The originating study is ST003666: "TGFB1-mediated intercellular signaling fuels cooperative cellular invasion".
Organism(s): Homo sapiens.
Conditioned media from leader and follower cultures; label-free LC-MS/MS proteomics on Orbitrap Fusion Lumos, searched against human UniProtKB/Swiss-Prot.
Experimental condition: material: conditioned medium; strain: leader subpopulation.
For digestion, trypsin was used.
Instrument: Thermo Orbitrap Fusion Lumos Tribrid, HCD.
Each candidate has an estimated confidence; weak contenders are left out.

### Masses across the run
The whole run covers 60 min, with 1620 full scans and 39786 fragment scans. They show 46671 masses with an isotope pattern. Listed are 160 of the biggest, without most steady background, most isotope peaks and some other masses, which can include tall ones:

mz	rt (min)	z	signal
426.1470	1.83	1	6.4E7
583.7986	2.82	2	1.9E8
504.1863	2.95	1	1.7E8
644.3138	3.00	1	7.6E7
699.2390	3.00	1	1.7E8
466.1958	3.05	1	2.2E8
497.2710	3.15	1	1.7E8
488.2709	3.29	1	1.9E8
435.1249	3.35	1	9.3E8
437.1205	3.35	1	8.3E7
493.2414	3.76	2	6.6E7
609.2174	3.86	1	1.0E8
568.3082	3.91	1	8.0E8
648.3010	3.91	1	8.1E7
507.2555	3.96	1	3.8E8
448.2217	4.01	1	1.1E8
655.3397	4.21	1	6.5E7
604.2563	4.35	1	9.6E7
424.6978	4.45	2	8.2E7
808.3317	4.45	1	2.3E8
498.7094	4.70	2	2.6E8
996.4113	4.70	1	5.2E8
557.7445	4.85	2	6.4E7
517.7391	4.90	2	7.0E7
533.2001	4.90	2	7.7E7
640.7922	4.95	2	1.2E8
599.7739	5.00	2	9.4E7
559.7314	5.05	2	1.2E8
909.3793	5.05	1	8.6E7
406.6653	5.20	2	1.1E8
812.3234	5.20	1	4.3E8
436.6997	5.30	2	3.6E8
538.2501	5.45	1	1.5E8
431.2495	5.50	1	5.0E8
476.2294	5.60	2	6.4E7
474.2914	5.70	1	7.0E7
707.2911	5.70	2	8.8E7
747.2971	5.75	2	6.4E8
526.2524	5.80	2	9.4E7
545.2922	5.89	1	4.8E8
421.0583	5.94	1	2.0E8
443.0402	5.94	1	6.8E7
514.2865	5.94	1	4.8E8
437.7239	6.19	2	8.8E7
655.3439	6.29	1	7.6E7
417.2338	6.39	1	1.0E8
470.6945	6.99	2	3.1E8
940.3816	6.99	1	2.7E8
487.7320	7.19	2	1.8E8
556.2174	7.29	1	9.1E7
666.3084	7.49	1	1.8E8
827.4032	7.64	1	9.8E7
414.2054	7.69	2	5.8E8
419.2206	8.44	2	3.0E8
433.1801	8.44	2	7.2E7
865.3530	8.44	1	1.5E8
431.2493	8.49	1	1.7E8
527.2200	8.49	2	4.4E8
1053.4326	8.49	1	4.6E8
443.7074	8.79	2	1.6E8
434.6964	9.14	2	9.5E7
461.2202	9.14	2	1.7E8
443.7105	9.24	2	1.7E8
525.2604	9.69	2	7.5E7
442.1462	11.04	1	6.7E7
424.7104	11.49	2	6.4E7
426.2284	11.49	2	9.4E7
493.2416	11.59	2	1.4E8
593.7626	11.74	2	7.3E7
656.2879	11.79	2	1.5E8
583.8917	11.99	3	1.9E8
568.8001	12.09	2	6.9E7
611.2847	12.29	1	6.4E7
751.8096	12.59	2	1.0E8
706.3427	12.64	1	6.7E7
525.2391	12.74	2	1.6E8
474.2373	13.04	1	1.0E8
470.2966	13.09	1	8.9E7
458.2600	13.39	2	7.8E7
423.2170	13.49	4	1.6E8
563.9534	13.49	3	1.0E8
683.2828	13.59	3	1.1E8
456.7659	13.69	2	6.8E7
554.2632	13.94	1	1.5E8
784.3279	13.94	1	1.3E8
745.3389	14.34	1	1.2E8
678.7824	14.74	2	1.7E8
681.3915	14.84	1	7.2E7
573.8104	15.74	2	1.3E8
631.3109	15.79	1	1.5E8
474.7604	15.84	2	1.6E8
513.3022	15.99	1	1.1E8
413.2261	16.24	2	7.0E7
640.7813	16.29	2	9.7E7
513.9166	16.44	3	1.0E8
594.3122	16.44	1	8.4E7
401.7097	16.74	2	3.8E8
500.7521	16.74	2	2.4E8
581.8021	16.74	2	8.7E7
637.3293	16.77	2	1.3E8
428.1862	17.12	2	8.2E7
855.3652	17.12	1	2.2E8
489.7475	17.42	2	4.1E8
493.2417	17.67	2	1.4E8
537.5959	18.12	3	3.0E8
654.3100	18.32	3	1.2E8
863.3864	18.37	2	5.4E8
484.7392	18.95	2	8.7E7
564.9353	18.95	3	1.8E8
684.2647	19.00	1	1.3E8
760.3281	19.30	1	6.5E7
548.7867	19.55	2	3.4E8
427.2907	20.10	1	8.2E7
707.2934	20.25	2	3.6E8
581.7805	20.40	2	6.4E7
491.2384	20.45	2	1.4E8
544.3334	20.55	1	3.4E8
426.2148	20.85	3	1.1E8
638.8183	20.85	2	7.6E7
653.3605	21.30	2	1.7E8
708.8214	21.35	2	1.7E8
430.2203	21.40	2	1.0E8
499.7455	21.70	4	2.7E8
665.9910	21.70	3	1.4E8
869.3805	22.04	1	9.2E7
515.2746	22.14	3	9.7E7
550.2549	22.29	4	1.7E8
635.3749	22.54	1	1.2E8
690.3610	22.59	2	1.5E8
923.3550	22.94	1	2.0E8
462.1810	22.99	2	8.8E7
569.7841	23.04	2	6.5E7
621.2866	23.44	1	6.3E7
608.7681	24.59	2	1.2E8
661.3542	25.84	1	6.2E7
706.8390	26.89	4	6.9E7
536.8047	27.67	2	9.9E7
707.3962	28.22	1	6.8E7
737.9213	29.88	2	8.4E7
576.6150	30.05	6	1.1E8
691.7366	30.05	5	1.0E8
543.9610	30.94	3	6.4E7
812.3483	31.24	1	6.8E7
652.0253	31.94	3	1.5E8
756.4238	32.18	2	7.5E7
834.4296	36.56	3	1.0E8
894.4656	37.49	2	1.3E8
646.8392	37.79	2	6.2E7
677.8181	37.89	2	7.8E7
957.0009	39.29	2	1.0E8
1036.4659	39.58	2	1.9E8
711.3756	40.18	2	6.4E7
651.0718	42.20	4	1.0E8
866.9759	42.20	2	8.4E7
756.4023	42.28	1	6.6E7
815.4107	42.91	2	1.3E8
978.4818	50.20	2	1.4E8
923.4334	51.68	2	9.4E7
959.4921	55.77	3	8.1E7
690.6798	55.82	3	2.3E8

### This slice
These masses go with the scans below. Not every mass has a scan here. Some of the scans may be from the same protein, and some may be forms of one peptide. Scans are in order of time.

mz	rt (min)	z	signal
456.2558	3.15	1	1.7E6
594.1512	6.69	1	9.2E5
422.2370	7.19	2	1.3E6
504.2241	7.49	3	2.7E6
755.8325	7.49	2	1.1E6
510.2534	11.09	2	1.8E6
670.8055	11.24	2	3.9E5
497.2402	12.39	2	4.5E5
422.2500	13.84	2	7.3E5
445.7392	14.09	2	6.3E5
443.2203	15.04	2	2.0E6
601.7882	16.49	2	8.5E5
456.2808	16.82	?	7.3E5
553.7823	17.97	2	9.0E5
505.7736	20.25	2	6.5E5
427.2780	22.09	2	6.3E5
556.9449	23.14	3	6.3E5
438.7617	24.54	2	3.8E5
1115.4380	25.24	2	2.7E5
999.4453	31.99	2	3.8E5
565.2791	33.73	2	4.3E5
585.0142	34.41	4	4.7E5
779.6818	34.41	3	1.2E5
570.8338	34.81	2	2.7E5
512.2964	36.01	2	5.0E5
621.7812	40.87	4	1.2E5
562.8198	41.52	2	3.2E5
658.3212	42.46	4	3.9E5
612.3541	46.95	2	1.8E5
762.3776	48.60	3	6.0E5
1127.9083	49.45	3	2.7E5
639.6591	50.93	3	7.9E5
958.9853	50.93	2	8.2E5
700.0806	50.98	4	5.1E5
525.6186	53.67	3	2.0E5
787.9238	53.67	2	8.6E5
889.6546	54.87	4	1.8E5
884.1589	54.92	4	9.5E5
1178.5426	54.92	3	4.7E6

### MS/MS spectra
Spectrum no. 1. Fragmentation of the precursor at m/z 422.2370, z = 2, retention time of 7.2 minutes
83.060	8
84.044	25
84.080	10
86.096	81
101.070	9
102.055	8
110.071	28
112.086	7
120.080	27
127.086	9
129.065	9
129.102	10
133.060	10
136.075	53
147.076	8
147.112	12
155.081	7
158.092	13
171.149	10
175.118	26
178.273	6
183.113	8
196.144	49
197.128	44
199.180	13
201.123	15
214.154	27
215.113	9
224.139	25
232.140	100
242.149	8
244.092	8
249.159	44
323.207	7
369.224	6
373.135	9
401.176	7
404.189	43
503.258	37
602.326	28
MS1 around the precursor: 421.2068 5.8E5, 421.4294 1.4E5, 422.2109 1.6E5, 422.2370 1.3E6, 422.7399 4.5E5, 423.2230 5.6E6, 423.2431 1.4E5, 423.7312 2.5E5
Possible identities:
#1 QLVVGDGR (prob. 99%)
Source protein: Protein-L-isoaspartate(D-aspartate) O-methyltransferase (PCMT1, P22061)
Explained peaks: 175.118 (y1), 232.140 (y2), 404.189 (y4), 503.258 (y5), 602.326 (y6), 242.149 (b2), 158.092 (y1-NH3), 215.113 (y2-NH3), 224.139 (b2-H2O), 323.207 (b3-H2O), 101.070 (a1), 214.154 (a2), 84.044 (imm. Q-NH3), 86.096 (imm. L/I), 112.086 (imm. R-NH3)

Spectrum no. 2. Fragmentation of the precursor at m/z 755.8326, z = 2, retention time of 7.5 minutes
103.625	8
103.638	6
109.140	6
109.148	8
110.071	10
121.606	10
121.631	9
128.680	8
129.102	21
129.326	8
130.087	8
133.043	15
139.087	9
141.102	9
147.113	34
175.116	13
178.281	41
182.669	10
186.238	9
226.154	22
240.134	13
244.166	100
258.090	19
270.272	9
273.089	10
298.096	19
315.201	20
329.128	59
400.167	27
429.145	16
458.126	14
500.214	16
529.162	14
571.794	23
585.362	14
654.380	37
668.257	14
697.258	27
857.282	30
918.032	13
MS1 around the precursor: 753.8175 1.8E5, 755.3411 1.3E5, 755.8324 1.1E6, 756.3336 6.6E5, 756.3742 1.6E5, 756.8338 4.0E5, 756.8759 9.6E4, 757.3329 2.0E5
Possible identities:
#1 C[+57.0215]PAAC[+57.0215]HC[+57.0215]PLEAPK (prob. 99%)
Source protein: CCN family member 1 (CCN1, O00622)
Explained peaks: 147.113 (y1), 244.166 (y2), 315.201 (y3), 654.380 (y6), 258.090 (b2), 329.128 (b3), 400.167 (b4), 697.258 (b6), 857.282 (b7), 429.145 (b7++), 129.102 (y1-H2O), 130.087 (y1-NH3), 226.154 (y2-H2O), 133.043 (a1), 240.134 (int PAA), 298.096 (int C[+57.0215]H), 458.126 (int C[+57.0215]HC[+57.0215]), 500.214 (int C[+57.0215]PLE), 529.162 (int AC[+57.0215]HC[+57.0215]), 110.071 (imm. H)

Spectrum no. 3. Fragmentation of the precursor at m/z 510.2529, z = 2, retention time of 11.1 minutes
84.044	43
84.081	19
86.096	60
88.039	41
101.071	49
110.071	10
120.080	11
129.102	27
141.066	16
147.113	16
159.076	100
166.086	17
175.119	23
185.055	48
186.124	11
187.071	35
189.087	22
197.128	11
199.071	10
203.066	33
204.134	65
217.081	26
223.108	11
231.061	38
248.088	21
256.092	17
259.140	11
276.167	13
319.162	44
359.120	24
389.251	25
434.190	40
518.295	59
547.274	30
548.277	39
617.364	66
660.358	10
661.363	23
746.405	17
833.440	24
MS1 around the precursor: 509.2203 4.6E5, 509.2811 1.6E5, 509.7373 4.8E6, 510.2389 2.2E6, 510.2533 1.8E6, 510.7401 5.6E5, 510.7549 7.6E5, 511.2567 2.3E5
Possible identities:
#1 DASEVELTR (prob. 99%)
Source protein: CCN family member 1 (CCN1, O00622)
Explained peaks: 175.119 (y1), 276.167 (y2), 389.251 (y3), 518.295 (y4), 617.364 (y5), 746.405 (y6), 833.440 (y7), 187.071 (b2), 259.140 (y2-NH3), 256.092 (b3-H2O), 88.039 (a1), 159.076 (a2), 189.087 (int SE-CO), 199.071 (int SE-H2O), 217.081 (int SE), 84.044 (imm. E-H2O), 86.096 (imm. L/I)

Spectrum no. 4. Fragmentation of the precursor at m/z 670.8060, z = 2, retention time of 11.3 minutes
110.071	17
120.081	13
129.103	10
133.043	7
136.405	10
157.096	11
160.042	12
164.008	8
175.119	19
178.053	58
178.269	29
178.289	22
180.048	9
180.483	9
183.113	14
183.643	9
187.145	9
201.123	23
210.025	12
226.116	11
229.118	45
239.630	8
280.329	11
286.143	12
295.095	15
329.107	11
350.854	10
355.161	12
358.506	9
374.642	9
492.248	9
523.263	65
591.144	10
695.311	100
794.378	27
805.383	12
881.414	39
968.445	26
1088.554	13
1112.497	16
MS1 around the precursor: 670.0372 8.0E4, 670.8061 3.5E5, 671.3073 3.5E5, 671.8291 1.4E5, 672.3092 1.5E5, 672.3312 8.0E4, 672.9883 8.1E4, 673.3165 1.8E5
Possible identities:
#1 IDGSSSVGDSNFR (prob. 99%)
Source protein: Cochlin (COCH, O43405)
Explained peaks: 175.119 (y1), 523.263 (y4), 695.311 (y6), 794.378 (y7), 881.414 (y8), 968.445 (y9), 1112.497 (y11), 229.118 (b2), 286.143 (b3), 355.161 (b4-H2O), 201.123 (a2), 129.103 (int VG-CO), 157.096 (int VG), 120.081 (imm. F)

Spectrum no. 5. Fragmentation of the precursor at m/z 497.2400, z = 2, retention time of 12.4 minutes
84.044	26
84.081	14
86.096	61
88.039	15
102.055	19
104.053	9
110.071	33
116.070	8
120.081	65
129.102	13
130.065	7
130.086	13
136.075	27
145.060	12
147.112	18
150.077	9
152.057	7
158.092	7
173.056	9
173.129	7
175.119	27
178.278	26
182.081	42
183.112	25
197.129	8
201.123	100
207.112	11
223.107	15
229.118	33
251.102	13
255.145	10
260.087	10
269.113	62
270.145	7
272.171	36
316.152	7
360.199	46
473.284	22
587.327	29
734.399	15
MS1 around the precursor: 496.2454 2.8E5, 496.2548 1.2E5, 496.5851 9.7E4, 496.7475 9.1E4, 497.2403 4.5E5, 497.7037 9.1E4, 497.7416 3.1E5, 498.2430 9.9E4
Possible identities:
#1 DGSFNIGQR (prob. 99%)
Source protein: Cochlin (COCH, O43405)
Explained peaks: 175.119 (y1), 360.199 (y3), 473.284 (y4), 587.327 (y5), 734.399 (y6), 173.056 (b2), 260.087 (b3), 158.092 (y1-NH3), 88.039 (a1), 145.060 (a2), 84.044 (imm. Q-NH3), 86.096 (imm. L/I), 120.081 (imm. F)

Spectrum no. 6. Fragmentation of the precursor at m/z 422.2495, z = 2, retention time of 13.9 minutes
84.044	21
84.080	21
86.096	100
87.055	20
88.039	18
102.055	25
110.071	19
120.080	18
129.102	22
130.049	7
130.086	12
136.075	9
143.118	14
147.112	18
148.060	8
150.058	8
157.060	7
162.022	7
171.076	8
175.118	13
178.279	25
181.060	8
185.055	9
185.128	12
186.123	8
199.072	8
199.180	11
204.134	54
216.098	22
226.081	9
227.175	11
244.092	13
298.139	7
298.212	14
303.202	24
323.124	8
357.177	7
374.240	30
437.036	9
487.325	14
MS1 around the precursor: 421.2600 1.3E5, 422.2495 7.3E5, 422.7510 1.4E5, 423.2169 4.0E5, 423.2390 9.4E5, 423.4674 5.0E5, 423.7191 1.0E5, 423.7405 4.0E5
Possible identities:
#1 NELIAVGK (prob. 99%)
Source protein: CCN family member 1 (CCN1, O00622)
Explained peaks: 147.112 (y1), 204.134 (y2), 303.202 (y3), 374.240 (y4), 487.325 (y5), 244.092 (b2), 357.177 (b3), 129.102 (y1-H2O), 130.086 (y1-NH3), 186.123 (y2-H2O), 226.081 (b2-H2O), 87.055 (a1), 216.098 (a2), 185.128 (int IA), 199.180 (int LI-CO), 227.175 (int LI), 298.212 (int LIA), 84.044 (imm. E-H2O), 84.080 (imm. K-NH3), 86.096 (imm. L/I), 102.055 (imm. E)

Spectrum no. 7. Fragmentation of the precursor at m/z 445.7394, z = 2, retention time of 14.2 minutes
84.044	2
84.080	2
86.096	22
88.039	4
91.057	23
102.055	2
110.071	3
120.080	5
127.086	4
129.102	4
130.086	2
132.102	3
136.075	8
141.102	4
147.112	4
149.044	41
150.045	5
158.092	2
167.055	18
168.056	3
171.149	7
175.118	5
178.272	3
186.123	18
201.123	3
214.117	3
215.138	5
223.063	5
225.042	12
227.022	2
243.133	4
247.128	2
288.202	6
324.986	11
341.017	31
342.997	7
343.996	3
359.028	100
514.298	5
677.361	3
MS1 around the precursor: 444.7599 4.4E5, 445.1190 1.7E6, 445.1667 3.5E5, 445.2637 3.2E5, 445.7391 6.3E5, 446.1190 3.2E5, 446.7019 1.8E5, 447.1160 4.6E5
Possible identities:
#1 NVYPELR (prob. 45%)
Source protein: Polypeptide N-acetylgalactosaminyltransferase 2 (GALNT2, Q10471), if the peptide is right
Explained peaks: 175.118 (y1), 288.202 (y2), 514.298 (y4), 677.361 (y5), 214.117 (b2), 158.092 (y1-NH3), 186.123 (a2), 84.044 (imm. E-H2O), 86.096 (imm. L/I), 102.055 (imm. E), 136.075 (imm. Y)

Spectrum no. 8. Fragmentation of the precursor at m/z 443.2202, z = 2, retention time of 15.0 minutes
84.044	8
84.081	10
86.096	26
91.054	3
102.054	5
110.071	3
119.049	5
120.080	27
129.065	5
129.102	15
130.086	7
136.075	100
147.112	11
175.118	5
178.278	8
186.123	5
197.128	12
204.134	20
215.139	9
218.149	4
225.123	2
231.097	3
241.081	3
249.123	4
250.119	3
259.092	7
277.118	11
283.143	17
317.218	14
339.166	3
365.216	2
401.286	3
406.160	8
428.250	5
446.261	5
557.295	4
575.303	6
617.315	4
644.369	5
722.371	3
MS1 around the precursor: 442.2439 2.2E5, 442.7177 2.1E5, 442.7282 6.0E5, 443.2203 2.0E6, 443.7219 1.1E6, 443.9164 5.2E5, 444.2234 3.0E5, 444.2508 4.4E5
Possible identities:
#1 YFEELGK (prob. 99%)
Source protein: Polypeptide N-acetylgalactosaminyltransferase 2 (GALNT2, Q10471)
Explained peaks: 147.112 (y1), 204.134 (y2), 317.218 (y3), 446.261 (y4), 575.303 (y5), 722.371 (y6), 129.102 (y1-H2O), 130.086 (y1-NH3), 186.123 (y2-H2O), 428.250 (y4-H2O), 557.295 (y5-H2O), 283.143 (a2), 231.097 (int EE-CO), 241.081 (int EE-H2O), 249.123 (int FE-CO), 259.092 (int EE), 277.118 (int FE), 406.160 (int FEE), 84.044 (imm. E-H2O), 84.081 (imm. K-NH3), 86.096 (imm. L/I), 102.054 (imm. E), 120.080 (imm. F), 136.075 (imm. Y)

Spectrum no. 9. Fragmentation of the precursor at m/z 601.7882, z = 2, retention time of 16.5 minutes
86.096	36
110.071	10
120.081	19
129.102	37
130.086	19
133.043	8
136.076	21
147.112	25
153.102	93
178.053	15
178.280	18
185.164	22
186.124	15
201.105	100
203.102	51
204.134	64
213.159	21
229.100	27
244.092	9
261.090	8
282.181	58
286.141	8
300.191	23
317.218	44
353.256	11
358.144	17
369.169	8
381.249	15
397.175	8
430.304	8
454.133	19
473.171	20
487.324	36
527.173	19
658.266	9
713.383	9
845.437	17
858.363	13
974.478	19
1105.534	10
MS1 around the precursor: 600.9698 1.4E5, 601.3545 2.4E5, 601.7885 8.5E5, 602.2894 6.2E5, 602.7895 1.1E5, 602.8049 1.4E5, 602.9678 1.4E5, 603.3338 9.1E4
Possible identities:
#1 PMEDQDGLLGK (prob. 99%)
Source protein: CCN family member 1 (CCN1, O00622)
Explained peaks: 147.112 (y1), 204.134 (y2), 317.218 (y3), 430.304 (y4), 487.324 (y5), 845.437 (y8), 974.478 (y9), 229.100 (b2), 358.144 (b3), 473.171 (b4), 129.102 (y1-H2O), 130.086 (y1-NH3), 186.124 (y2-H2O), 300.191 (y3-NH3), 713.383 (y7-NH3), 201.105 (a2), 244.092 (int DQ), 261.090 (int ME), 286.141 (int DGL), 86.096 (imm. L/I)

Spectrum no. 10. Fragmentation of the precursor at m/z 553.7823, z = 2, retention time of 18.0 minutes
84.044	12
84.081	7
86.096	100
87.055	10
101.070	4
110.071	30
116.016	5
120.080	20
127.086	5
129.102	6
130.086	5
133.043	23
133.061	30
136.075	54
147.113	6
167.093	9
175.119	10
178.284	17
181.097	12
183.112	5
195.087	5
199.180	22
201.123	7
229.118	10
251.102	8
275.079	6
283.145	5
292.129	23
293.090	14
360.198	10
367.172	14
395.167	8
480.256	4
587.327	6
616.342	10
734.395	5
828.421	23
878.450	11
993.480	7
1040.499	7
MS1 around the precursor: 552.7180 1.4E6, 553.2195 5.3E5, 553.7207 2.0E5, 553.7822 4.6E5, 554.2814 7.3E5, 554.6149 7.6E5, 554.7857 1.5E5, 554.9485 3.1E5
Against scan 5, the neutral mass is about 113.08 Da heavier. The peaks in common include scan 5's y1, y3, y5 and y6.
Possible identities:
#1 IDGSFNIGQR (prob. 90%)
Source protein: Cochlin (COCH, O43405)
Explained peaks: 175.119 (y1), 360.198 (y3), 587.327 (y5), 734.395 (y6), 878.450 (y8), 993.480 (y9), 229.118 (b2), 201.123 (a2), 292.129 (int GSF), 84.044 (imm. Q-NH3), 86.096 (imm. L/I), 87.055 (imm. N), 101.070 (imm. Q), 120.080 (imm. F)

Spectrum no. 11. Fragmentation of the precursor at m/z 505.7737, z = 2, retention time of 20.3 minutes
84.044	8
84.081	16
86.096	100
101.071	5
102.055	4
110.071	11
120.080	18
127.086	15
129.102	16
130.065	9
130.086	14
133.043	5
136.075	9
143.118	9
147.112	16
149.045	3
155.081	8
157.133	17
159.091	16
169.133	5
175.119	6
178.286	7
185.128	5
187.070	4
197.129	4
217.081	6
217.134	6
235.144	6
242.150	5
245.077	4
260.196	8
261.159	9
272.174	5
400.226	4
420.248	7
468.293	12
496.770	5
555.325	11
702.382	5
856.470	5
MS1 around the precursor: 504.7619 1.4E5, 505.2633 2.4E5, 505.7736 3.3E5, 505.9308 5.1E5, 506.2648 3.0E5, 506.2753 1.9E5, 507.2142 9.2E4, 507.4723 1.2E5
Possible identities:
#1 GPGPFSPPVR (prob. 99%)
Source protein: Receptor-type tyrosine-protein phosphatase S (PTPRS, Q13332)
Explained peaks: 175.119 (y1), 468.293 (y4), 555.325 (y5), 400.226 (y7++), 856.470 (y8), 155.081 (b2), 127.086 (a2), 496.770 (prec-H2O++), 120.080 (imm. F)

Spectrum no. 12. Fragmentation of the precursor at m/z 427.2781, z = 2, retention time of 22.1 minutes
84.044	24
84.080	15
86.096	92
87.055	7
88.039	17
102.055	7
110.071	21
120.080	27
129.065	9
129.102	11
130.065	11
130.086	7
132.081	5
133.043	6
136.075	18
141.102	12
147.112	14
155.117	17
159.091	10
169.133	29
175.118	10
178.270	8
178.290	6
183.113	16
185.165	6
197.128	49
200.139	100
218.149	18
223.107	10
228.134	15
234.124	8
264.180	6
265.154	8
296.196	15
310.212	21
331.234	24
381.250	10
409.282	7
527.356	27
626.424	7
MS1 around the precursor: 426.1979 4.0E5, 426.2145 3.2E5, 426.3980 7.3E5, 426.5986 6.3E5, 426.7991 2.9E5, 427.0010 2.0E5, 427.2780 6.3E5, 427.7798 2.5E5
Possible identities:
#1 NIVPVIAK (prob. 98%)
Source protein: Septin-2 (SEPTIN2, Q15019) (or a close relative)
Explained peaks: 147.112 (y1), 218.149 (y2), 331.234 (y3), 527.356 (y5), 264.180 (y5++), 626.424 (y6), 228.134 (b2), 129.102 (y1-H2O), 130.086 (y1-NH3), 87.055 (a1), 200.139 (a2), 169.133 (int VP-CO), 197.128 (int VP), 296.196 (int VPV), 310.212 (int IVP), 381.250 (int PVIA), 409.282 (int IVPV), 84.080 (imm. K-NH3), 86.096 (imm. L/I)

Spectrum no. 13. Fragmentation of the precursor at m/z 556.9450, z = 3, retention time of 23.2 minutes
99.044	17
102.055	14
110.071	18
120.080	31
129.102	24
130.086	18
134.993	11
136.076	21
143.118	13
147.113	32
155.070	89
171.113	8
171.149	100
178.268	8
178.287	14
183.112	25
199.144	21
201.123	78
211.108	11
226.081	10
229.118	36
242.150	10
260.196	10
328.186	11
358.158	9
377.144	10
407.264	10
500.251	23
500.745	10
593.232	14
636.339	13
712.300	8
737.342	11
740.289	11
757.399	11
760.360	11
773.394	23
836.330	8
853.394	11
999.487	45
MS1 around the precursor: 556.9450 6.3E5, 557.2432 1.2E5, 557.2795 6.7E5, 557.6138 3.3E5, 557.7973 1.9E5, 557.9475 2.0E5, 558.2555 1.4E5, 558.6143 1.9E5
Possible identities:
#1 VVEVENPEHNDFLK (prob. 99%)
Source protein: Septin-2 (SEPTIN2, Q15019)
Explained peaks: 147.113 (y1), 260.196 (y2), 407.264 (y3), 636.339 (y5), 773.394 (y6), 999.487 (y8), 500.251 (y8++), 199.144 (b2), 328.186 (b3), 129.102 (y1-H2O), 130.086 (y1-NH3), 171.149 (a2), 201.123 (int VE-CO), 211.108 (int VE-H2O), 229.118 (int VE), 358.158 (int EVE), 377.144 (int NDF), 593.232 (int PEHND), 102.055 (imm. E), 110.071 (imm. H), 120.080 (imm. F)

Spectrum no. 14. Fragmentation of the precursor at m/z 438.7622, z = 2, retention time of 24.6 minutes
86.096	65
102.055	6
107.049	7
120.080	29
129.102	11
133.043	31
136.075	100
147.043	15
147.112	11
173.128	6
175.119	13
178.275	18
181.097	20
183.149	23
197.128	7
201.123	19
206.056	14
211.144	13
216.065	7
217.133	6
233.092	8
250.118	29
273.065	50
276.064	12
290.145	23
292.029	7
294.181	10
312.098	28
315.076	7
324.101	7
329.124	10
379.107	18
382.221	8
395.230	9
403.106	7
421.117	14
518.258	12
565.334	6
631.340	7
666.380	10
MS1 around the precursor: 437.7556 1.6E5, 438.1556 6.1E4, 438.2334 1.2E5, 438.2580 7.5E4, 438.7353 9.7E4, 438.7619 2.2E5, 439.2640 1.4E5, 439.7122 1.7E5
Possible identities:
#1 LPTGITFK (prob. 90%)
Source protein: Junctional adhesion molecule A (F11R, Q9Y624)
Explained peaks: 147.112 (y1), 294.181 (y2), 395.230 (y3), 565.334 (y5), 666.380 (y6), 382.221 (y7++), 211.144 (b2), 129.102 (y1-H2O), 183.149 (a2), 86.096 (imm. L/I), 120.080 (imm. F)

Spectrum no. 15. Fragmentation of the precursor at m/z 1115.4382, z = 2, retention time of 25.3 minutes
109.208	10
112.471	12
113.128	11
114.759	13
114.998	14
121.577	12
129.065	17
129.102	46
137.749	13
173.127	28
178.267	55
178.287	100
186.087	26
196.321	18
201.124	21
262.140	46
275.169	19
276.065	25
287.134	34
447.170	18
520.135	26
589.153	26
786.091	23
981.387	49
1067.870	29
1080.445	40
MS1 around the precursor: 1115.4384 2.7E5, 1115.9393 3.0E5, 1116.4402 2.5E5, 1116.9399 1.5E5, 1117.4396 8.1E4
Possible identities:
#1 VTGQC[+57.0215]C[+57.0215]EEWVC[+57.0215]DEDSIKD (prob. 60%)
Source protein: CCN family member 1 (CCN1, O00622), if the peptide is right
Explained peaks: 262.140 (y2), 981.387 (y8), 1080.445 (y9), 201.124 (b2), 173.127 (a2), 287.134 (int TGQ), 520.135 (int C[+57.0215]DED)

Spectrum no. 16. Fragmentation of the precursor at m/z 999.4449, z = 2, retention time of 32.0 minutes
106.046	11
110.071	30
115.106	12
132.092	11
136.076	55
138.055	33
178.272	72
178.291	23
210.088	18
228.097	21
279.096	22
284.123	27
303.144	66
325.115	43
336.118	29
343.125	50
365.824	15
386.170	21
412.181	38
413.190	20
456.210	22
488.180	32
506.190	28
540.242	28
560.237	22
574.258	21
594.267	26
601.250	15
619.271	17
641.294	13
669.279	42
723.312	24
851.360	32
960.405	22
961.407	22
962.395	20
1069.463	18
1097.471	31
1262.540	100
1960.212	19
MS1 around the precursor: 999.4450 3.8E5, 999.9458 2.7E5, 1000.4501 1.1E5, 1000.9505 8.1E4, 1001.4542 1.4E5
Possible identities:
#1 YDGSTIVPGEQGAEYQHF (prob. 90%)
Source protein: Coactosin-like protein (COTL1, Q14019)
Explained peaks: 303.144 (y2), 594.267 (y4), 723.312 (y5), 851.360 (y7), 1262.540 (y11), 279.096 (b2), 336.118 (b3), 413.190 (y3-H2O), 961.407 (y8-H2O), 962.395 (y8-NH3), 506.190 (b5-H2O), 619.271 (b6-H2O), 284.123 (int PGE), 412.181 (int PGEQ), 540.242 (int PGEQGA), 110.071 (imm. H), 136.076 (imm. Y)

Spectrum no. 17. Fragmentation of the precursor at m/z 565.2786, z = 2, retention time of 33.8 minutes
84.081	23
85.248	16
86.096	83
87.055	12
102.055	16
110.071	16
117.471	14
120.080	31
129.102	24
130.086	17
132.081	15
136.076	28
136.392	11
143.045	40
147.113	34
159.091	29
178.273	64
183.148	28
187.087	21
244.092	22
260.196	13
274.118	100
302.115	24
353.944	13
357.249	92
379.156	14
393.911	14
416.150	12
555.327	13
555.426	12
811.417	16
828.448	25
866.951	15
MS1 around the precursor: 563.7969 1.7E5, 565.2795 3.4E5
Possible identities:
#1 DWNEIDPIK (prob. 99%)
Source protein: Polypeptide N-acetylgalactosaminyltransferase 2 (GALNT2, Q10471)
Explained peaks: 147.113 (y1), 260.196 (y2), 357.249 (y3), 828.448 (y7), 302.115 (b2), 416.150 (b3), 129.102 (y1-H2O), 130.086 (y1-NH3), 811.417 (y7-NH3), 274.118 (a2), 244.092 (int NE), 84.081 (imm. K-NH3), 86.096 (imm. L/I), 87.055 (imm. N), 102.055 (imm. E), 159.091 (imm. W)

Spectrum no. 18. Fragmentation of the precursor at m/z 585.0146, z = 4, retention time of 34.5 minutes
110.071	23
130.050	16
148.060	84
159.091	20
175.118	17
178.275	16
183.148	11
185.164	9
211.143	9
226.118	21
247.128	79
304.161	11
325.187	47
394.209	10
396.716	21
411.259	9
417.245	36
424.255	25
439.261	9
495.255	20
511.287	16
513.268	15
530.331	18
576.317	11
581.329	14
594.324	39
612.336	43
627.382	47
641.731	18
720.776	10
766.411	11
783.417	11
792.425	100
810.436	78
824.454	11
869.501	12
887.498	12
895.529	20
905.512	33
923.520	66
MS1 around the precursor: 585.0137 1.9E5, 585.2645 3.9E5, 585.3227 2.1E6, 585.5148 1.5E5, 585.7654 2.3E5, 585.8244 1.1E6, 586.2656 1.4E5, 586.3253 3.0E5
Possible identities:
#1 LDSHC[+57.0215]EC[+57.0215]NEHWLEPLLER (prob. 90%)
Source protein: Polypeptide N-acetylgalactosaminyltransferase 2 (GALNT2, Q10471)
Explained peaks: 175.118 (y1), 304.161 (y2), 417.245 (y3), 530.331 (y4), 627.382 (y5), 869.501 (y7), 641.731 (b10++), 110.071 (imm. H), 159.091 (imm. W)

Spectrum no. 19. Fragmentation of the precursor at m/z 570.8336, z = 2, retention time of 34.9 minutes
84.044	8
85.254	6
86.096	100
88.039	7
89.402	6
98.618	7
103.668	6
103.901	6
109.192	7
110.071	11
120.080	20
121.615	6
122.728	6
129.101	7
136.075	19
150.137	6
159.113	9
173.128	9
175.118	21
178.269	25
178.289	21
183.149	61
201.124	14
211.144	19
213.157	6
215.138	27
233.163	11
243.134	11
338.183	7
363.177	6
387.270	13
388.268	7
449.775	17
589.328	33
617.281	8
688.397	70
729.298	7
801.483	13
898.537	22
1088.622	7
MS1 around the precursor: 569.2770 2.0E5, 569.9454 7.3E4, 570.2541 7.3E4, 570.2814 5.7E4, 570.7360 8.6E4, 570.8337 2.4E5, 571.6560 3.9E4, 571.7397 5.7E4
Possible identities:
#1 LEPIVSDVIR (prob. 99%)
Source protein: Cochlin (COCH, O43405)
Explained peaks: 175.118 (y1), 387.270 (y3), 589.328 (y5), 688.397 (y6), 801.483 (y7), 898.537 (y8), 449.775 (y8++), 243.134 (b2), 215.138 (a2), 183.149 (int PI-CO), 211.144 (int PI), 213.157 (int IV), 84.044 (imm. E-H2O), 86.096 (imm. L/I), 88.039 (imm. D)

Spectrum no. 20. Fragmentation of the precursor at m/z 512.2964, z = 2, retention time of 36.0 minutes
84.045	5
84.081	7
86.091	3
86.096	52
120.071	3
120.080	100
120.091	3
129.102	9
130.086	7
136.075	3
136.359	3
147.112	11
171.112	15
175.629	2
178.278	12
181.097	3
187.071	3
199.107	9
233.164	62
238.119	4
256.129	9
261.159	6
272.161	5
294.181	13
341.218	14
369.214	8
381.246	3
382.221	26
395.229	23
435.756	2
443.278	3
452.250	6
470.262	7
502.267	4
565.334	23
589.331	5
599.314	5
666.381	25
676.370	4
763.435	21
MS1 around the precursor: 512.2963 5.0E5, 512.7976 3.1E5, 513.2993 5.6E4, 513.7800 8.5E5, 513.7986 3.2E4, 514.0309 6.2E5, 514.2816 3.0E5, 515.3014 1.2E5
Compared with scan 14, this peptide measures about 147.07 Da heavier. Recurring here: scan 14's y1, y2, y3, y5, y6 and y7++.
Possible identities:
#1 FLPTGITFK (prob. 99%)
Source protein: Junctional adhesion molecule A (F11R, Q9Y624)
Explained peaks: 147.112 (y1), 294.181 (y2), 395.229 (y3), 565.334 (y5), 666.381 (y6), 763.435 (y7), 382.221 (y7++), 261.159 (b2), 129.102 (y1-H2O), 130.086 (y1-NH3), 233.164 (a2), 171.112 (int GI), 181.097 (int PT-H2O), 199.107 (int PT), 238.119 (int PTG-H2O), 256.129 (int PTG), 272.161 (int TGI), 369.214 (int LPTG), 470.262 (int PTGIT), 84.081 (imm. K-NH3), 86.096 (imm. L/I), 120.080 (imm. F)

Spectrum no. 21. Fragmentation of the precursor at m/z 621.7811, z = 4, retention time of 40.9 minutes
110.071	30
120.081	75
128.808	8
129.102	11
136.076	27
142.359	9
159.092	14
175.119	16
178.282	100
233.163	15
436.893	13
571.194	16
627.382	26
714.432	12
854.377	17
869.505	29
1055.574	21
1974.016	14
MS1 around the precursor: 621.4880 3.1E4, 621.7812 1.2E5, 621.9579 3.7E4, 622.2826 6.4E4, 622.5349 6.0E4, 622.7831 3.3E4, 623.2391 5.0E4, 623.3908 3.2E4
Compared with scan 18, the neutral mass is about 147.07 Da heavier. Shared peaks include scan 18's y1, y5 and y7.
Possible identities:
#1 FLDSHC[+57.0215]EC[+57.0215]NEHWLEPLLER (prob. 60%)
Source protein: Polypeptide N-acetylgalactosaminyltransferase 2 (GALNT2, Q10471), if the peptide is right
Explained peaks: 175.119 (y1), 627.382 (y5), 869.505 (y7), 1055.574 (y8), 854.377 (y13-NH3++), 233.163 (a2), 110.071 (imm. H), 120.081 (imm. F), 159.092 (imm. W)

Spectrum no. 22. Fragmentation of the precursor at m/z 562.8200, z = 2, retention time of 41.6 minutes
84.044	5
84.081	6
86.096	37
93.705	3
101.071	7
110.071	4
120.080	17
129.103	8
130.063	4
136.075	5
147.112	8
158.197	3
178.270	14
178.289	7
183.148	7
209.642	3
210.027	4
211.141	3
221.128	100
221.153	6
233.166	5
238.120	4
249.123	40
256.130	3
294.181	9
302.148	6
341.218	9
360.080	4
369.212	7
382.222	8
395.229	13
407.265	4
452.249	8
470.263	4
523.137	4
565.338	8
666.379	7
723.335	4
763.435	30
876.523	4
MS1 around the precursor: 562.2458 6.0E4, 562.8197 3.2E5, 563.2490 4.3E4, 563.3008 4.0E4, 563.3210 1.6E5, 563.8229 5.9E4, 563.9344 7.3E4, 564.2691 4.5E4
Compared with scan 20, this peptide measures about 101.05 Da heavier. Shared peaks include that scan's y1, y2, y3, y5, y6, y7 and y7++.
Possible identities:
#1 TFLPTGITFK (prob. 99%)
Source protein: Junctional adhesion molecule A (F11R, Q9Y624)
Explained peaks: 147.112 (y1), 294.181 (y2), 395.229 (y3), 565.338 (y5), 666.379 (y6), 763.435 (y7), 382.222 (y7++), 876.523 (y8), 249.123 (b2), 129.103 (y1-H2O), 221.128 (a2), 238.120 (int PTG-H2O), 256.130 (int PTG), 369.212 (int LPTG), 470.263 (int PTGIT), 84.081 (imm. K-NH3), 86.096 (imm. L/I), 120.080 (imm. F)

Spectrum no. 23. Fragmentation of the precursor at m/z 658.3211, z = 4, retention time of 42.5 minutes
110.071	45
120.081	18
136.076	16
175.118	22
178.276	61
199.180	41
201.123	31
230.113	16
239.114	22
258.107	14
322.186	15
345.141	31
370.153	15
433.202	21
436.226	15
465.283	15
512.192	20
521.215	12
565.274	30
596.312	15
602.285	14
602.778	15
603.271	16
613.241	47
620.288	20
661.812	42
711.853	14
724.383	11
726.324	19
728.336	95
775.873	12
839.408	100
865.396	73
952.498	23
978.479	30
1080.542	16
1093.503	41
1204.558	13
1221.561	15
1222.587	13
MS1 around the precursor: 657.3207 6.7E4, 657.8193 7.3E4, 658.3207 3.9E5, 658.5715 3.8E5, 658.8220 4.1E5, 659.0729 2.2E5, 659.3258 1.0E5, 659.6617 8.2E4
Possible identities:
#1 LITHMQDLQEVTQDLHYENFR (prob. 99%)
Source protein: Septin-2 (SEPTIN2, Q15019)
Explained peaks: 175.118 (y1), 322.186 (y2), 436.226 (y3), 565.274 (y4), 728.336 (y5), 865.396 (y6), 433.202 (y6++), 978.479 (y7), 1093.503 (y8), 1221.561 (y9), 661.812 (y10++), 775.873 (y12++), 465.283 (b4), 596.312 (b5), 724.383 (b6), 839.408 (b7), 952.498 (b8), 1080.542 (b9), 1204.558 (y9-NH3), 602.285 (y9-H2O++), 602.778 (y9-NH3++), 199.180 (a2), 201.123 (int VT), 230.113 (int TQ), 239.114 (int TH), 258.107 (int QE), 345.141 (int TQD), 370.153 (int THM), 512.192 (int HMQD), 110.071 (imm. H), 120.081 (imm. F), 136.076 (imm. Y)

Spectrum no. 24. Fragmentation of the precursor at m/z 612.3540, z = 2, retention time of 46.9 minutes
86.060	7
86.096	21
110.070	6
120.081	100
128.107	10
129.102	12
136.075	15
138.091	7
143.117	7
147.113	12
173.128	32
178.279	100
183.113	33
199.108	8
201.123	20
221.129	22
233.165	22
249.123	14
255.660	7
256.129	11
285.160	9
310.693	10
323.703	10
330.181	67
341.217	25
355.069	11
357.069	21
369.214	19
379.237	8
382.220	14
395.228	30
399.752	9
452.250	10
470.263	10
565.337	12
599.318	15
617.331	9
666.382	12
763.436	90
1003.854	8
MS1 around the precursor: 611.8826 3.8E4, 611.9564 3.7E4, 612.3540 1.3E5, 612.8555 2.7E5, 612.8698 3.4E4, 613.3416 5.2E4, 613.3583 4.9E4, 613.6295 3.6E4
Compared with scan 22, this peptide measures about 99.07 Da heavier. The peaks in common include scan 22's y1, y3, y5, y6, y7 and y7++.
Possible identities:
#1 VTFLPTGITFK (prob. 99%)
Source protein: Junctional adhesion molecule A (F11R, Q9Y624)
Explained peaks: 147.113 (y1), 395.228 (y3), 565.337 (y5), 666.382 (y6), 763.436 (y7), 382.220 (y7++), 201.123 (b2), 129.102 (y1-H2O), 183.113 (b2-H2O), 330.181 (b3-H2O), 173.128 (a2), 199.108 (int PT), 221.129 (int TF-CO), 249.123 (int TF), 256.129 (int PTG), 369.214 (int LPTG), 470.263 (int PTGIT), 617.331 (int PTGITF), 86.096 (imm. L/I), 120.081 (imm. F)

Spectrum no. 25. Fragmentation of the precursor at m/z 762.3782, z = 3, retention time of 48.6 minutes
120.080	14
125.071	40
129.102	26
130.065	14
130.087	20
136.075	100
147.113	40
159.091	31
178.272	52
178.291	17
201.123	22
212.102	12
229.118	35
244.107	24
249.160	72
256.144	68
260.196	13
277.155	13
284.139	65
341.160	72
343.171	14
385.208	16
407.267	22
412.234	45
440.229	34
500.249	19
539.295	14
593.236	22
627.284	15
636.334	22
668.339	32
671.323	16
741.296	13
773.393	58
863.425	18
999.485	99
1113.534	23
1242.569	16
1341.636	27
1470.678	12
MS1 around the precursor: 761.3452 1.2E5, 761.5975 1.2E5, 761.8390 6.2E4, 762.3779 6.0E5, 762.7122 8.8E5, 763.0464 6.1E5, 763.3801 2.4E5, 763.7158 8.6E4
Relative to scan 13, this peptide measures about 616.30 Da heavier. Recurring here: that scan's y1, y2, y3, y5, y6, y8 and y8++.
Possible identities:
#1 LYPWGVVEVENPEHNDFLK (prob. 99%)
Source protein: Septin-2 (SEPTIN2, Q15019)
Explained peaks: 147.113 (y1), 260.196 (y2), 407.267 (y3), 636.334 (y5), 773.393 (y6), 999.485 (y8), 500.249 (y8++), 1113.534 (y9), 1242.569 (y10), 1341.636 (y11), 671.323 (y11++), 1470.678 (y12), 863.425 (y15++), 277.155 (b2), 129.102 (y1-H2O), 130.087 (y1-NH3), 249.160 (a2), 201.123 (int VE-CO), 212.102 (int NP), 229.118 (int VE), 244.107 (int WG), 256.144 (int PW-CO), 284.139 (int PW), 341.160 (int PWG), 385.208 (int GVVE), 440.229 (int PWGV), 539.295 (int PWGVV), 668.339 (int PWGVVE), 120.080 (imm. F), 136.075 (imm. Y), 159.091 (imm. W)

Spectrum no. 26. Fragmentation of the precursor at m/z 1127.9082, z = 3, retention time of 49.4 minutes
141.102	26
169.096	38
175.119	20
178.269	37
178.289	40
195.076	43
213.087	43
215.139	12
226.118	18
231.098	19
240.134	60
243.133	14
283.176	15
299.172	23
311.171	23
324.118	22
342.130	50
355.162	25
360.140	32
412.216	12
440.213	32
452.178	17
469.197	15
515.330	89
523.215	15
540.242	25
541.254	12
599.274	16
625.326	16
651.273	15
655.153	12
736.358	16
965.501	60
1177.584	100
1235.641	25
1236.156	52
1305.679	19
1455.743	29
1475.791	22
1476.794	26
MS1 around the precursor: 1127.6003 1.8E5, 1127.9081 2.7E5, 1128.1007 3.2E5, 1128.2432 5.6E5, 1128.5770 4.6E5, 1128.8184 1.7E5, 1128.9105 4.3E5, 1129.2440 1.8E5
Possible identities:
#1 ETELPAAAEPGAENALTLQGLKPDTAYDLQVR (prob. 90%)
Source protein: Receptor-type tyrosine-protein phosphatase S (PTPRS, Q13332)
Explained peaks: 175.119 (y1), 515.330 (y4), 965.501 (y8), 1177.584 (y10), 1305.679 (y11), 1475.791 (y13), 1235.641 (y23++), 231.098 (b2), 360.140 (b3), 213.087 (b2-H2O), 342.130 (b3-H2O), 141.102 (int PA-CO), 169.096 (int PA), 215.139 (int LT), 226.118 (int PGA), 240.134 (int PAA), 243.133 (int EL), 299.172 (int NAL), 311.171 (int PAAA), 355.162 (int AEPG), 440.213 (int PAAAE), 540.242 (int PGAENA), 1476.794 (y13 isotope)

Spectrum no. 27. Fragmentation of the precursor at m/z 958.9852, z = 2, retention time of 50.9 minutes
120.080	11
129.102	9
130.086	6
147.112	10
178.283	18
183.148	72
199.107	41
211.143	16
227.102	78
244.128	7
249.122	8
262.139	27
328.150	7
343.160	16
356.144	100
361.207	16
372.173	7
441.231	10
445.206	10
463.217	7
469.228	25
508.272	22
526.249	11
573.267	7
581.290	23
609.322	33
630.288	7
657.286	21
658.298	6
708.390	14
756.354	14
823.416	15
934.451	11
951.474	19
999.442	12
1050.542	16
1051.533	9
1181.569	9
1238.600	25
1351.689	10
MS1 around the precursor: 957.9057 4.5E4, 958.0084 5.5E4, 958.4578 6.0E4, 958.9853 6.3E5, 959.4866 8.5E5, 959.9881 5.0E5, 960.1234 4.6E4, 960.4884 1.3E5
Possible identities:
#1 PIPEELGMVQDVTFVDK (prob. 99%)
Source protein: Cochlin (COCH, O43405)
Explained peaks: 147.112 (y1), 262.139 (y2), 361.207 (y3), 508.272 (y4), 609.322 (y5), 708.390 (y6), 823.416 (y7), 951.474 (y8), 1050.542 (y9), 1238.600 (y11), 1351.689 (y12), 211.143 (b2), 129.102 (y1-H2O), 130.086 (y1-NH3), 244.128 (y2-H2O), 934.451 (y8-NH3), 183.148 (a2), 199.107 (int PE-CO), 227.102 (int PE), 249.122 (int TF), 343.160 (int VQD), 356.144 (int PEE), 372.173 (int EEL), 463.217 (int DVTF), 469.228 (int IPEE), 526.249 (int PEELG), 657.286 (int PEELGM), 120.080 (imm. F)

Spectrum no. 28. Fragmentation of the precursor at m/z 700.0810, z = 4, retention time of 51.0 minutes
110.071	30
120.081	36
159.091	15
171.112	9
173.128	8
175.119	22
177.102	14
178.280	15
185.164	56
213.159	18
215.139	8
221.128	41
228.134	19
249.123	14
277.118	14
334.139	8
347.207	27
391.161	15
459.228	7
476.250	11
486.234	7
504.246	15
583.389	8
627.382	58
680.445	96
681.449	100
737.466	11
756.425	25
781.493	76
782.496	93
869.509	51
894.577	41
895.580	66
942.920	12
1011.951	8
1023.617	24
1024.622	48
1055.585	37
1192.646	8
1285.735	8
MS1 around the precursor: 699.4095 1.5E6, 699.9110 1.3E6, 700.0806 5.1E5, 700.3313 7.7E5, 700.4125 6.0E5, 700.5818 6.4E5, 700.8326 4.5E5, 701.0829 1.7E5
Compared with scan 18, the neutral mass is about 460.27 Da heavier. Shared peaks include scan 18's y1, y5 and y7.
Possible identities:
#1 VLTFLDSHC[+57.0215]EC[+57.0215]NEHWLEPLLER (prob. 90%)
Source protein: Polypeptide N-acetylgalactosaminyltransferase 2 (GALNT2, Q10471)
Explained peaks: 175.119 (y1), 627.382 (y5), 756.425 (y6), 869.509 (y7), 1055.585 (y8), 1192.646 (y9), 942.920 (y14++), 213.159 (b2), 185.164 (a2), 110.071 (imm. H), 120.081 (imm. F), 159.091 (imm. W)

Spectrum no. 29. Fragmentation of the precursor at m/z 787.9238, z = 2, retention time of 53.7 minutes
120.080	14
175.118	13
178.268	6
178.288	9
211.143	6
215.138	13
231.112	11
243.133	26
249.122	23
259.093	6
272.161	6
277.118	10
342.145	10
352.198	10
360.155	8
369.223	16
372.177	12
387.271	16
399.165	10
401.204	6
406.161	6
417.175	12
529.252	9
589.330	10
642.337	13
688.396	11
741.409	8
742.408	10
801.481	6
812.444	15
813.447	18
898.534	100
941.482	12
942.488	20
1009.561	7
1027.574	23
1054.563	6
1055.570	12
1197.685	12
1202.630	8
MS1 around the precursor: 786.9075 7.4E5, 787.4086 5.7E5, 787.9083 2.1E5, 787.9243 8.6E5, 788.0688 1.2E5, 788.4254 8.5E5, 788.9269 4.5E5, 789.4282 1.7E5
Relative to scan 19, this peptide measures about 434.18 Da heavier. Recurring here: that scan's y1, y3, y5, y6, y7 and y8.
Possible identities:
#1 EFTGLEPIVSDVIR (prob. 99%)
Source protein: Cochlin (COCH, O43405)
Explained peaks: 175.118 (y1), 387.271 (y3), 589.330 (y5), 688.396 (y6), 801.481 (y7), 898.534 (y8), 1027.574 (y9), 1197.685 (y11), 277.118 (b2), 1009.561 (y9-H2O), 360.155 (b3-H2O), 417.175 (b4-H2O), 249.122 (a2), 211.143 (int PI), 272.161 (int TGL), 401.204 (int TGLE), 120.080 (imm. F)
Probable co-eluting peptide: IEEFLEAVLC[+57.0215]PPR (2+, m/z 786.91): 243.133 (b2), 369.223 (y3), 372.177 (b3), 529.252 (y4), 642.337 (y5), 741.409 (y6), 812.444 (y7), 941.482 (y8), 1054.563 (y9)

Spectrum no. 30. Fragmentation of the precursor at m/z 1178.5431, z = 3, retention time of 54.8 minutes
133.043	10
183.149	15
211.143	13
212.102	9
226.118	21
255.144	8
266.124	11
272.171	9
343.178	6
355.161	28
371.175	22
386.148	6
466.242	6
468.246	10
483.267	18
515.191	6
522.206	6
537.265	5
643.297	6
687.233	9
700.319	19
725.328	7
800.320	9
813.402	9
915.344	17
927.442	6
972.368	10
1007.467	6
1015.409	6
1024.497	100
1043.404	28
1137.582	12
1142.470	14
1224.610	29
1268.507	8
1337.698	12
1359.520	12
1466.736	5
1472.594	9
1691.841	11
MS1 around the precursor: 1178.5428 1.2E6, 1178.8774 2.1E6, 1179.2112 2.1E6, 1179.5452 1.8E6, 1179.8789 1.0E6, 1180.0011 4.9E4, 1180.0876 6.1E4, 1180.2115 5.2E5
Possible identities:
#1 HQC[+57.0215]TC[+57.0215]IDGAVGC[+57.0215]IPLC[+57.0215]PQELSLPNLGC[+57.0215]PNPR (prob. 99%)
Source protein: CCN family member 1 (CCN1, O00622)
Explained peaks: 272.171 (y2), 483.267 (y4), 643.297 (y5), 700.319 (y6), 813.402 (y7), 927.442 (y8), 1024.497 (y9), 1137.582 (y10), 1224.610 (y11), 1337.698 (y12), 1466.736 (y13), 1691.841 (y15), 266.124 (b2), 687.233 (b5), 800.320 (b6), 915.344 (b7), 972.368 (b8), 1043.404 (b9), 522.206 (b9++), 1142.470 (b10), 1359.520 (b12), 1472.594 (b13), 255.144 (y2-NH3), 466.242 (y4-NH3), 1007.467 (y9-NH3), 1015.409 (a9), 183.149 (int IP-CO), 211.143 (int IP), 212.102 (int PN), 226.118 (int PQ), 355.161 (int PQE), 371.175 (int C[+57.0215]IP), 386.148 (int C[+57.0215]PQ), 468.246 (int PQEL), 515.191 (int C[+57.0215]PQE), 725.328 (int PLC[+57.0215]PQE), 133.043 (imm. C(cam))

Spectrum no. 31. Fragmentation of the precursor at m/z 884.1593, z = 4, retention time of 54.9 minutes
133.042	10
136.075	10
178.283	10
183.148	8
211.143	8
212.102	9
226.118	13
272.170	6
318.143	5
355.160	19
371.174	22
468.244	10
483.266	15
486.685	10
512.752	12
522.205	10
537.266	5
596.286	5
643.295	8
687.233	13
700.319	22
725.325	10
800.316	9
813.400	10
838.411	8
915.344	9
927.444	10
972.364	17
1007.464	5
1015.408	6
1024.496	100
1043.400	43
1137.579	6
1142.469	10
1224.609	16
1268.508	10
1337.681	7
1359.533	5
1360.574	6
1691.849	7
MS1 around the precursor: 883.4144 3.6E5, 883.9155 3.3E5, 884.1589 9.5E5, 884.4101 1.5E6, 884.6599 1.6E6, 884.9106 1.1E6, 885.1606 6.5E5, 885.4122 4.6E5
The same neutral mass as scan 30, at another charge and at about the same time. Recurring here: scan 30's y5, y6, y7, y8, y9, y10, y11 and y15.
Possible identities:
#1 HQC[+57.0215]TC[+57.0215]IDGAVGC[+57.0215]IPLC[+57.0215]PQELSLPNLGC[+57.0215]PNPR (prob. 99%)
Source protein: CCN family member 1 (CCN1, O00622)
Explained peaks: 272.170 (y2), 483.266 (y4), 643.295 (y5), 700.319 (y6), 813.400 (y7), 927.444 (y8), 1024.496 (y9), 512.752 (y9++), 1137.579 (y10), 1224.609 (y11), 1691.849 (y15), 687.233 (b5), 800.316 (b6), 915.344 (b7), 972.364 (b8), 486.685 (b8++), 1043.400 (b9), 522.205 (b9++), 1142.469 (b10), 1007.464 (y9-NH3), 1015.408 (a9), 183.148 (int IP-CO), 211.143 (int IP), 212.102 (int PN), 226.118 (int PQ), 355.160 (int PQE), 371.174 (int C[+57.0215]IP), 468.244 (int PQEL), 596.286 (int PLC[+57.0215]PQ), 725.325 (int PLC[+57.0215]PQE), 133.042 (imm. C(cam))

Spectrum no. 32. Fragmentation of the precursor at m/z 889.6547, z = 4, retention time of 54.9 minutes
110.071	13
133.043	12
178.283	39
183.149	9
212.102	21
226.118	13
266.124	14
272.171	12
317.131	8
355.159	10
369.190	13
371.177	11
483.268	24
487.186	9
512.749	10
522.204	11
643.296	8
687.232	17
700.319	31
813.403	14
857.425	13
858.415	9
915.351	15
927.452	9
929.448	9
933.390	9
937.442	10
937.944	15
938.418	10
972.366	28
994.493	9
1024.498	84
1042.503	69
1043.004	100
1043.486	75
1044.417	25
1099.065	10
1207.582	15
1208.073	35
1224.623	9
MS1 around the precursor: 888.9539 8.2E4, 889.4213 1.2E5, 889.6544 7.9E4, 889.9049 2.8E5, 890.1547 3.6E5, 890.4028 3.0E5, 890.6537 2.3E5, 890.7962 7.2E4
Against scan 31, this peptide measures about 21.98 Da heavier. Recurring here: scan 31's y4, y5, y6, y7, y8, y9, y9++ and y11.
Possible identities:
#1 HQC[+57.0215]TC[+57.0215]IDGAVGC[+57.0215]IPLC[+57.0215]PQELSLPNLGC[+57.0215]PNPR plus a sodium ion in place of a proton (+21.982 Da), site not determined (prob. 90%)
Source protein: CCN family member 1 (CCN1, O00622)
Explained peaks: 272.171 (y2), 483.268 (y4), 643.296 (y5), 700.319 (y6), 813.403 (y7), 927.452 (y8), 1024.498 (y9), 512.749 (y9++), 1224.623 (y11), 857.425 (y15++), 937.442 (y16++), 1042.503 (y18++), 1207.582 (y21++), 266.124 (b2), 687.232 (b5), 915.351 (b7), 972.366 (b8), 522.204 (b9++), 369.190 (y3-NH3), 212.102 (int PN), 226.118 (int PQ), 371.177 (int C[+57.0215]IP), 110.071 (imm. H), 133.043 (imm. C(cam)), 937.944 (y16++ isotope), 1043.004 (y18++ isotope), 1208.073 (y21++ isotope)

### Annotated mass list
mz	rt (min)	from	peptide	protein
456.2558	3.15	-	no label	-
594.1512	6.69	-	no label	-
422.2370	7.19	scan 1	QLVVGDGR	PCMT1
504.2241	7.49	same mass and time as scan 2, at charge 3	C[+57.0215]PAAC[+57.0215]HC[+57.0215]PLEAPK	CCN1
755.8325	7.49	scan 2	C[+57.0215]PAAC[+57.0215]HC[+57.0215]PLEAPK	CCN1
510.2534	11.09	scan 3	DASEVELTR	CCN1
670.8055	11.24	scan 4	IDGSSSVGDSNFR	COCH
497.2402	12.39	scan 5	DGSFNIGQR	COCH
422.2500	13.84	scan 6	NELIAVGK	CCN1
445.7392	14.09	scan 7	NVYPELR (only a guess)	GALNT2, if the peptide is right
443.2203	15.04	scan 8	YFEELGK	GALNT2
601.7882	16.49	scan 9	PMEDQDGLLGK	CCN1
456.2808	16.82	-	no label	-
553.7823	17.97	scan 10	IDGSFNIGQR	COCH
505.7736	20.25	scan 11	GPGPFSPPVR	PTPRS
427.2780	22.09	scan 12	NIVPVIAK	SEPTIN2 (or a close relative)
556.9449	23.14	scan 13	VVEVENPEHNDFLK	SEPTIN2
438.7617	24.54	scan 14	LPTGITFK	F11R
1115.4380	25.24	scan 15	VTGQC[+57.0215]C[+57.0215]EEWVC[+57.0215]DEDSIKD (uncertain)	CCN1, if the peptide is right
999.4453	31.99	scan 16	YDGSTIVPGEQGAEYQHF	COTL1
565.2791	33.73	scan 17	DWNEIDPIK	GALNT2
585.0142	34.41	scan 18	LDSHC[+57.0215]EC[+57.0215]NEHWLEPLLER	GALNT2
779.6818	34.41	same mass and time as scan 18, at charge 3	LDSHC[+57.0215]EC[+57.0215]NEHWLEPLLER	GALNT2
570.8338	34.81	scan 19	LEPIVSDVIR	COCH
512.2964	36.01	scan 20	FLPTGITFK	F11R
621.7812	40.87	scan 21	FLDSHC[+57.0215]EC[+57.0215]NEHWLEPLLER (uncertain)	GALNT2, if the peptide is right
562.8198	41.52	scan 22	TFLPTGITFK	F11R
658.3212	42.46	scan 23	LITHMQDLQEVTQDLHYENFR	SEPTIN2
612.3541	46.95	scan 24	VTFLPTGITFK	F11R
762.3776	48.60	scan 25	LYPWGVVEVENPEHNDFLK	SEPTIN2
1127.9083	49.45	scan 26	ETELPAAAEPGAENALTLQGLKPDTAYDLQVR	PTPRS
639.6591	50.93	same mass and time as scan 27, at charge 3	PIPEELGMVQDVTFVDK	COCH
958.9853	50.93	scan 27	PIPEELGMVQDVTFVDK	COCH
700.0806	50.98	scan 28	VLTFLDSHC[+57.0215]EC[+57.0215]NEHWLEPLLER	GALNT2
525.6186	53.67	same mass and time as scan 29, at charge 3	EFTGLEPIVSDVIR	COCH
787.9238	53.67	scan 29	EFTGLEPIVSDVIR	COCH
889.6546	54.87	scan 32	HQC[+57.0215]TC[+57.0215]IDGAVGC[+57.0215]IPLC[+57.0215]PQELSLPNLGC[+57.0215]PNPR and a sodium ion in place of a proton (+21.982 Da), position not fixed by the fragments	CCN1
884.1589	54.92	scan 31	HQC[+57.0215]TC[+57.0215]IDGAVGC[+57.0215]IPLC[+57.0215]PQELSLPNLGC[+57.0215]PNPR	CCN1
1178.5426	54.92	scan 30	HQC[+57.0215]TC[+57.0215]IDGAVGC[+57.0215]IPLC[+57.0215]PQELSLPNLGC[+57.0215]PNPR	CCN1

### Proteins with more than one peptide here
- Scans 2, 3, 6, 9, 30, 31 and 32: 5 peptides of CCN family member 1 (CCN1, O00622). These scans cover residues 26-38, 119-149, 171-181, 186-194 and 196-203 of its 381 residues. Scan 15 may belong here too.
- Scans 4, 5, 10, 19, 27 and 29: 6 peptides of Cochlin (COCH, O43405). These scans cover residues 170-179, 304-320, 372-384 and 526-539 of its 550 residues.
- Scans 8, 17, 18 and 28: 4 peptides of Polypeptide N-acetylgalactosaminyltransferase 2 (GALNT2, Q10471). These scans cover residues 44-52, 219-240 and 317-323 of its 571 residues. Scans 7 and 21 may belong here too.
- Scans 11 and 26: 2 peptides of Receptor-type tyrosine-protein phosphatase S (PTPRS, Q13332). These scans cover residues 980-1011 and 1017-1026 of its 1948 residues.
- Scans 12, 13, 23 and 25: 4 peptides of Septin-2 (SEPTIN2, Q15019). These scans cover residues 176-183, 257-275 and 280-300 of its 361 residues. 1 of the peptides could also come from a close relative.
- Scans 14, 20, 22 and 24: 4 peptides of Junctional adhesion molecule A (F11R, Q9Y624). These scans cover residues 87-97 of its 299 residues.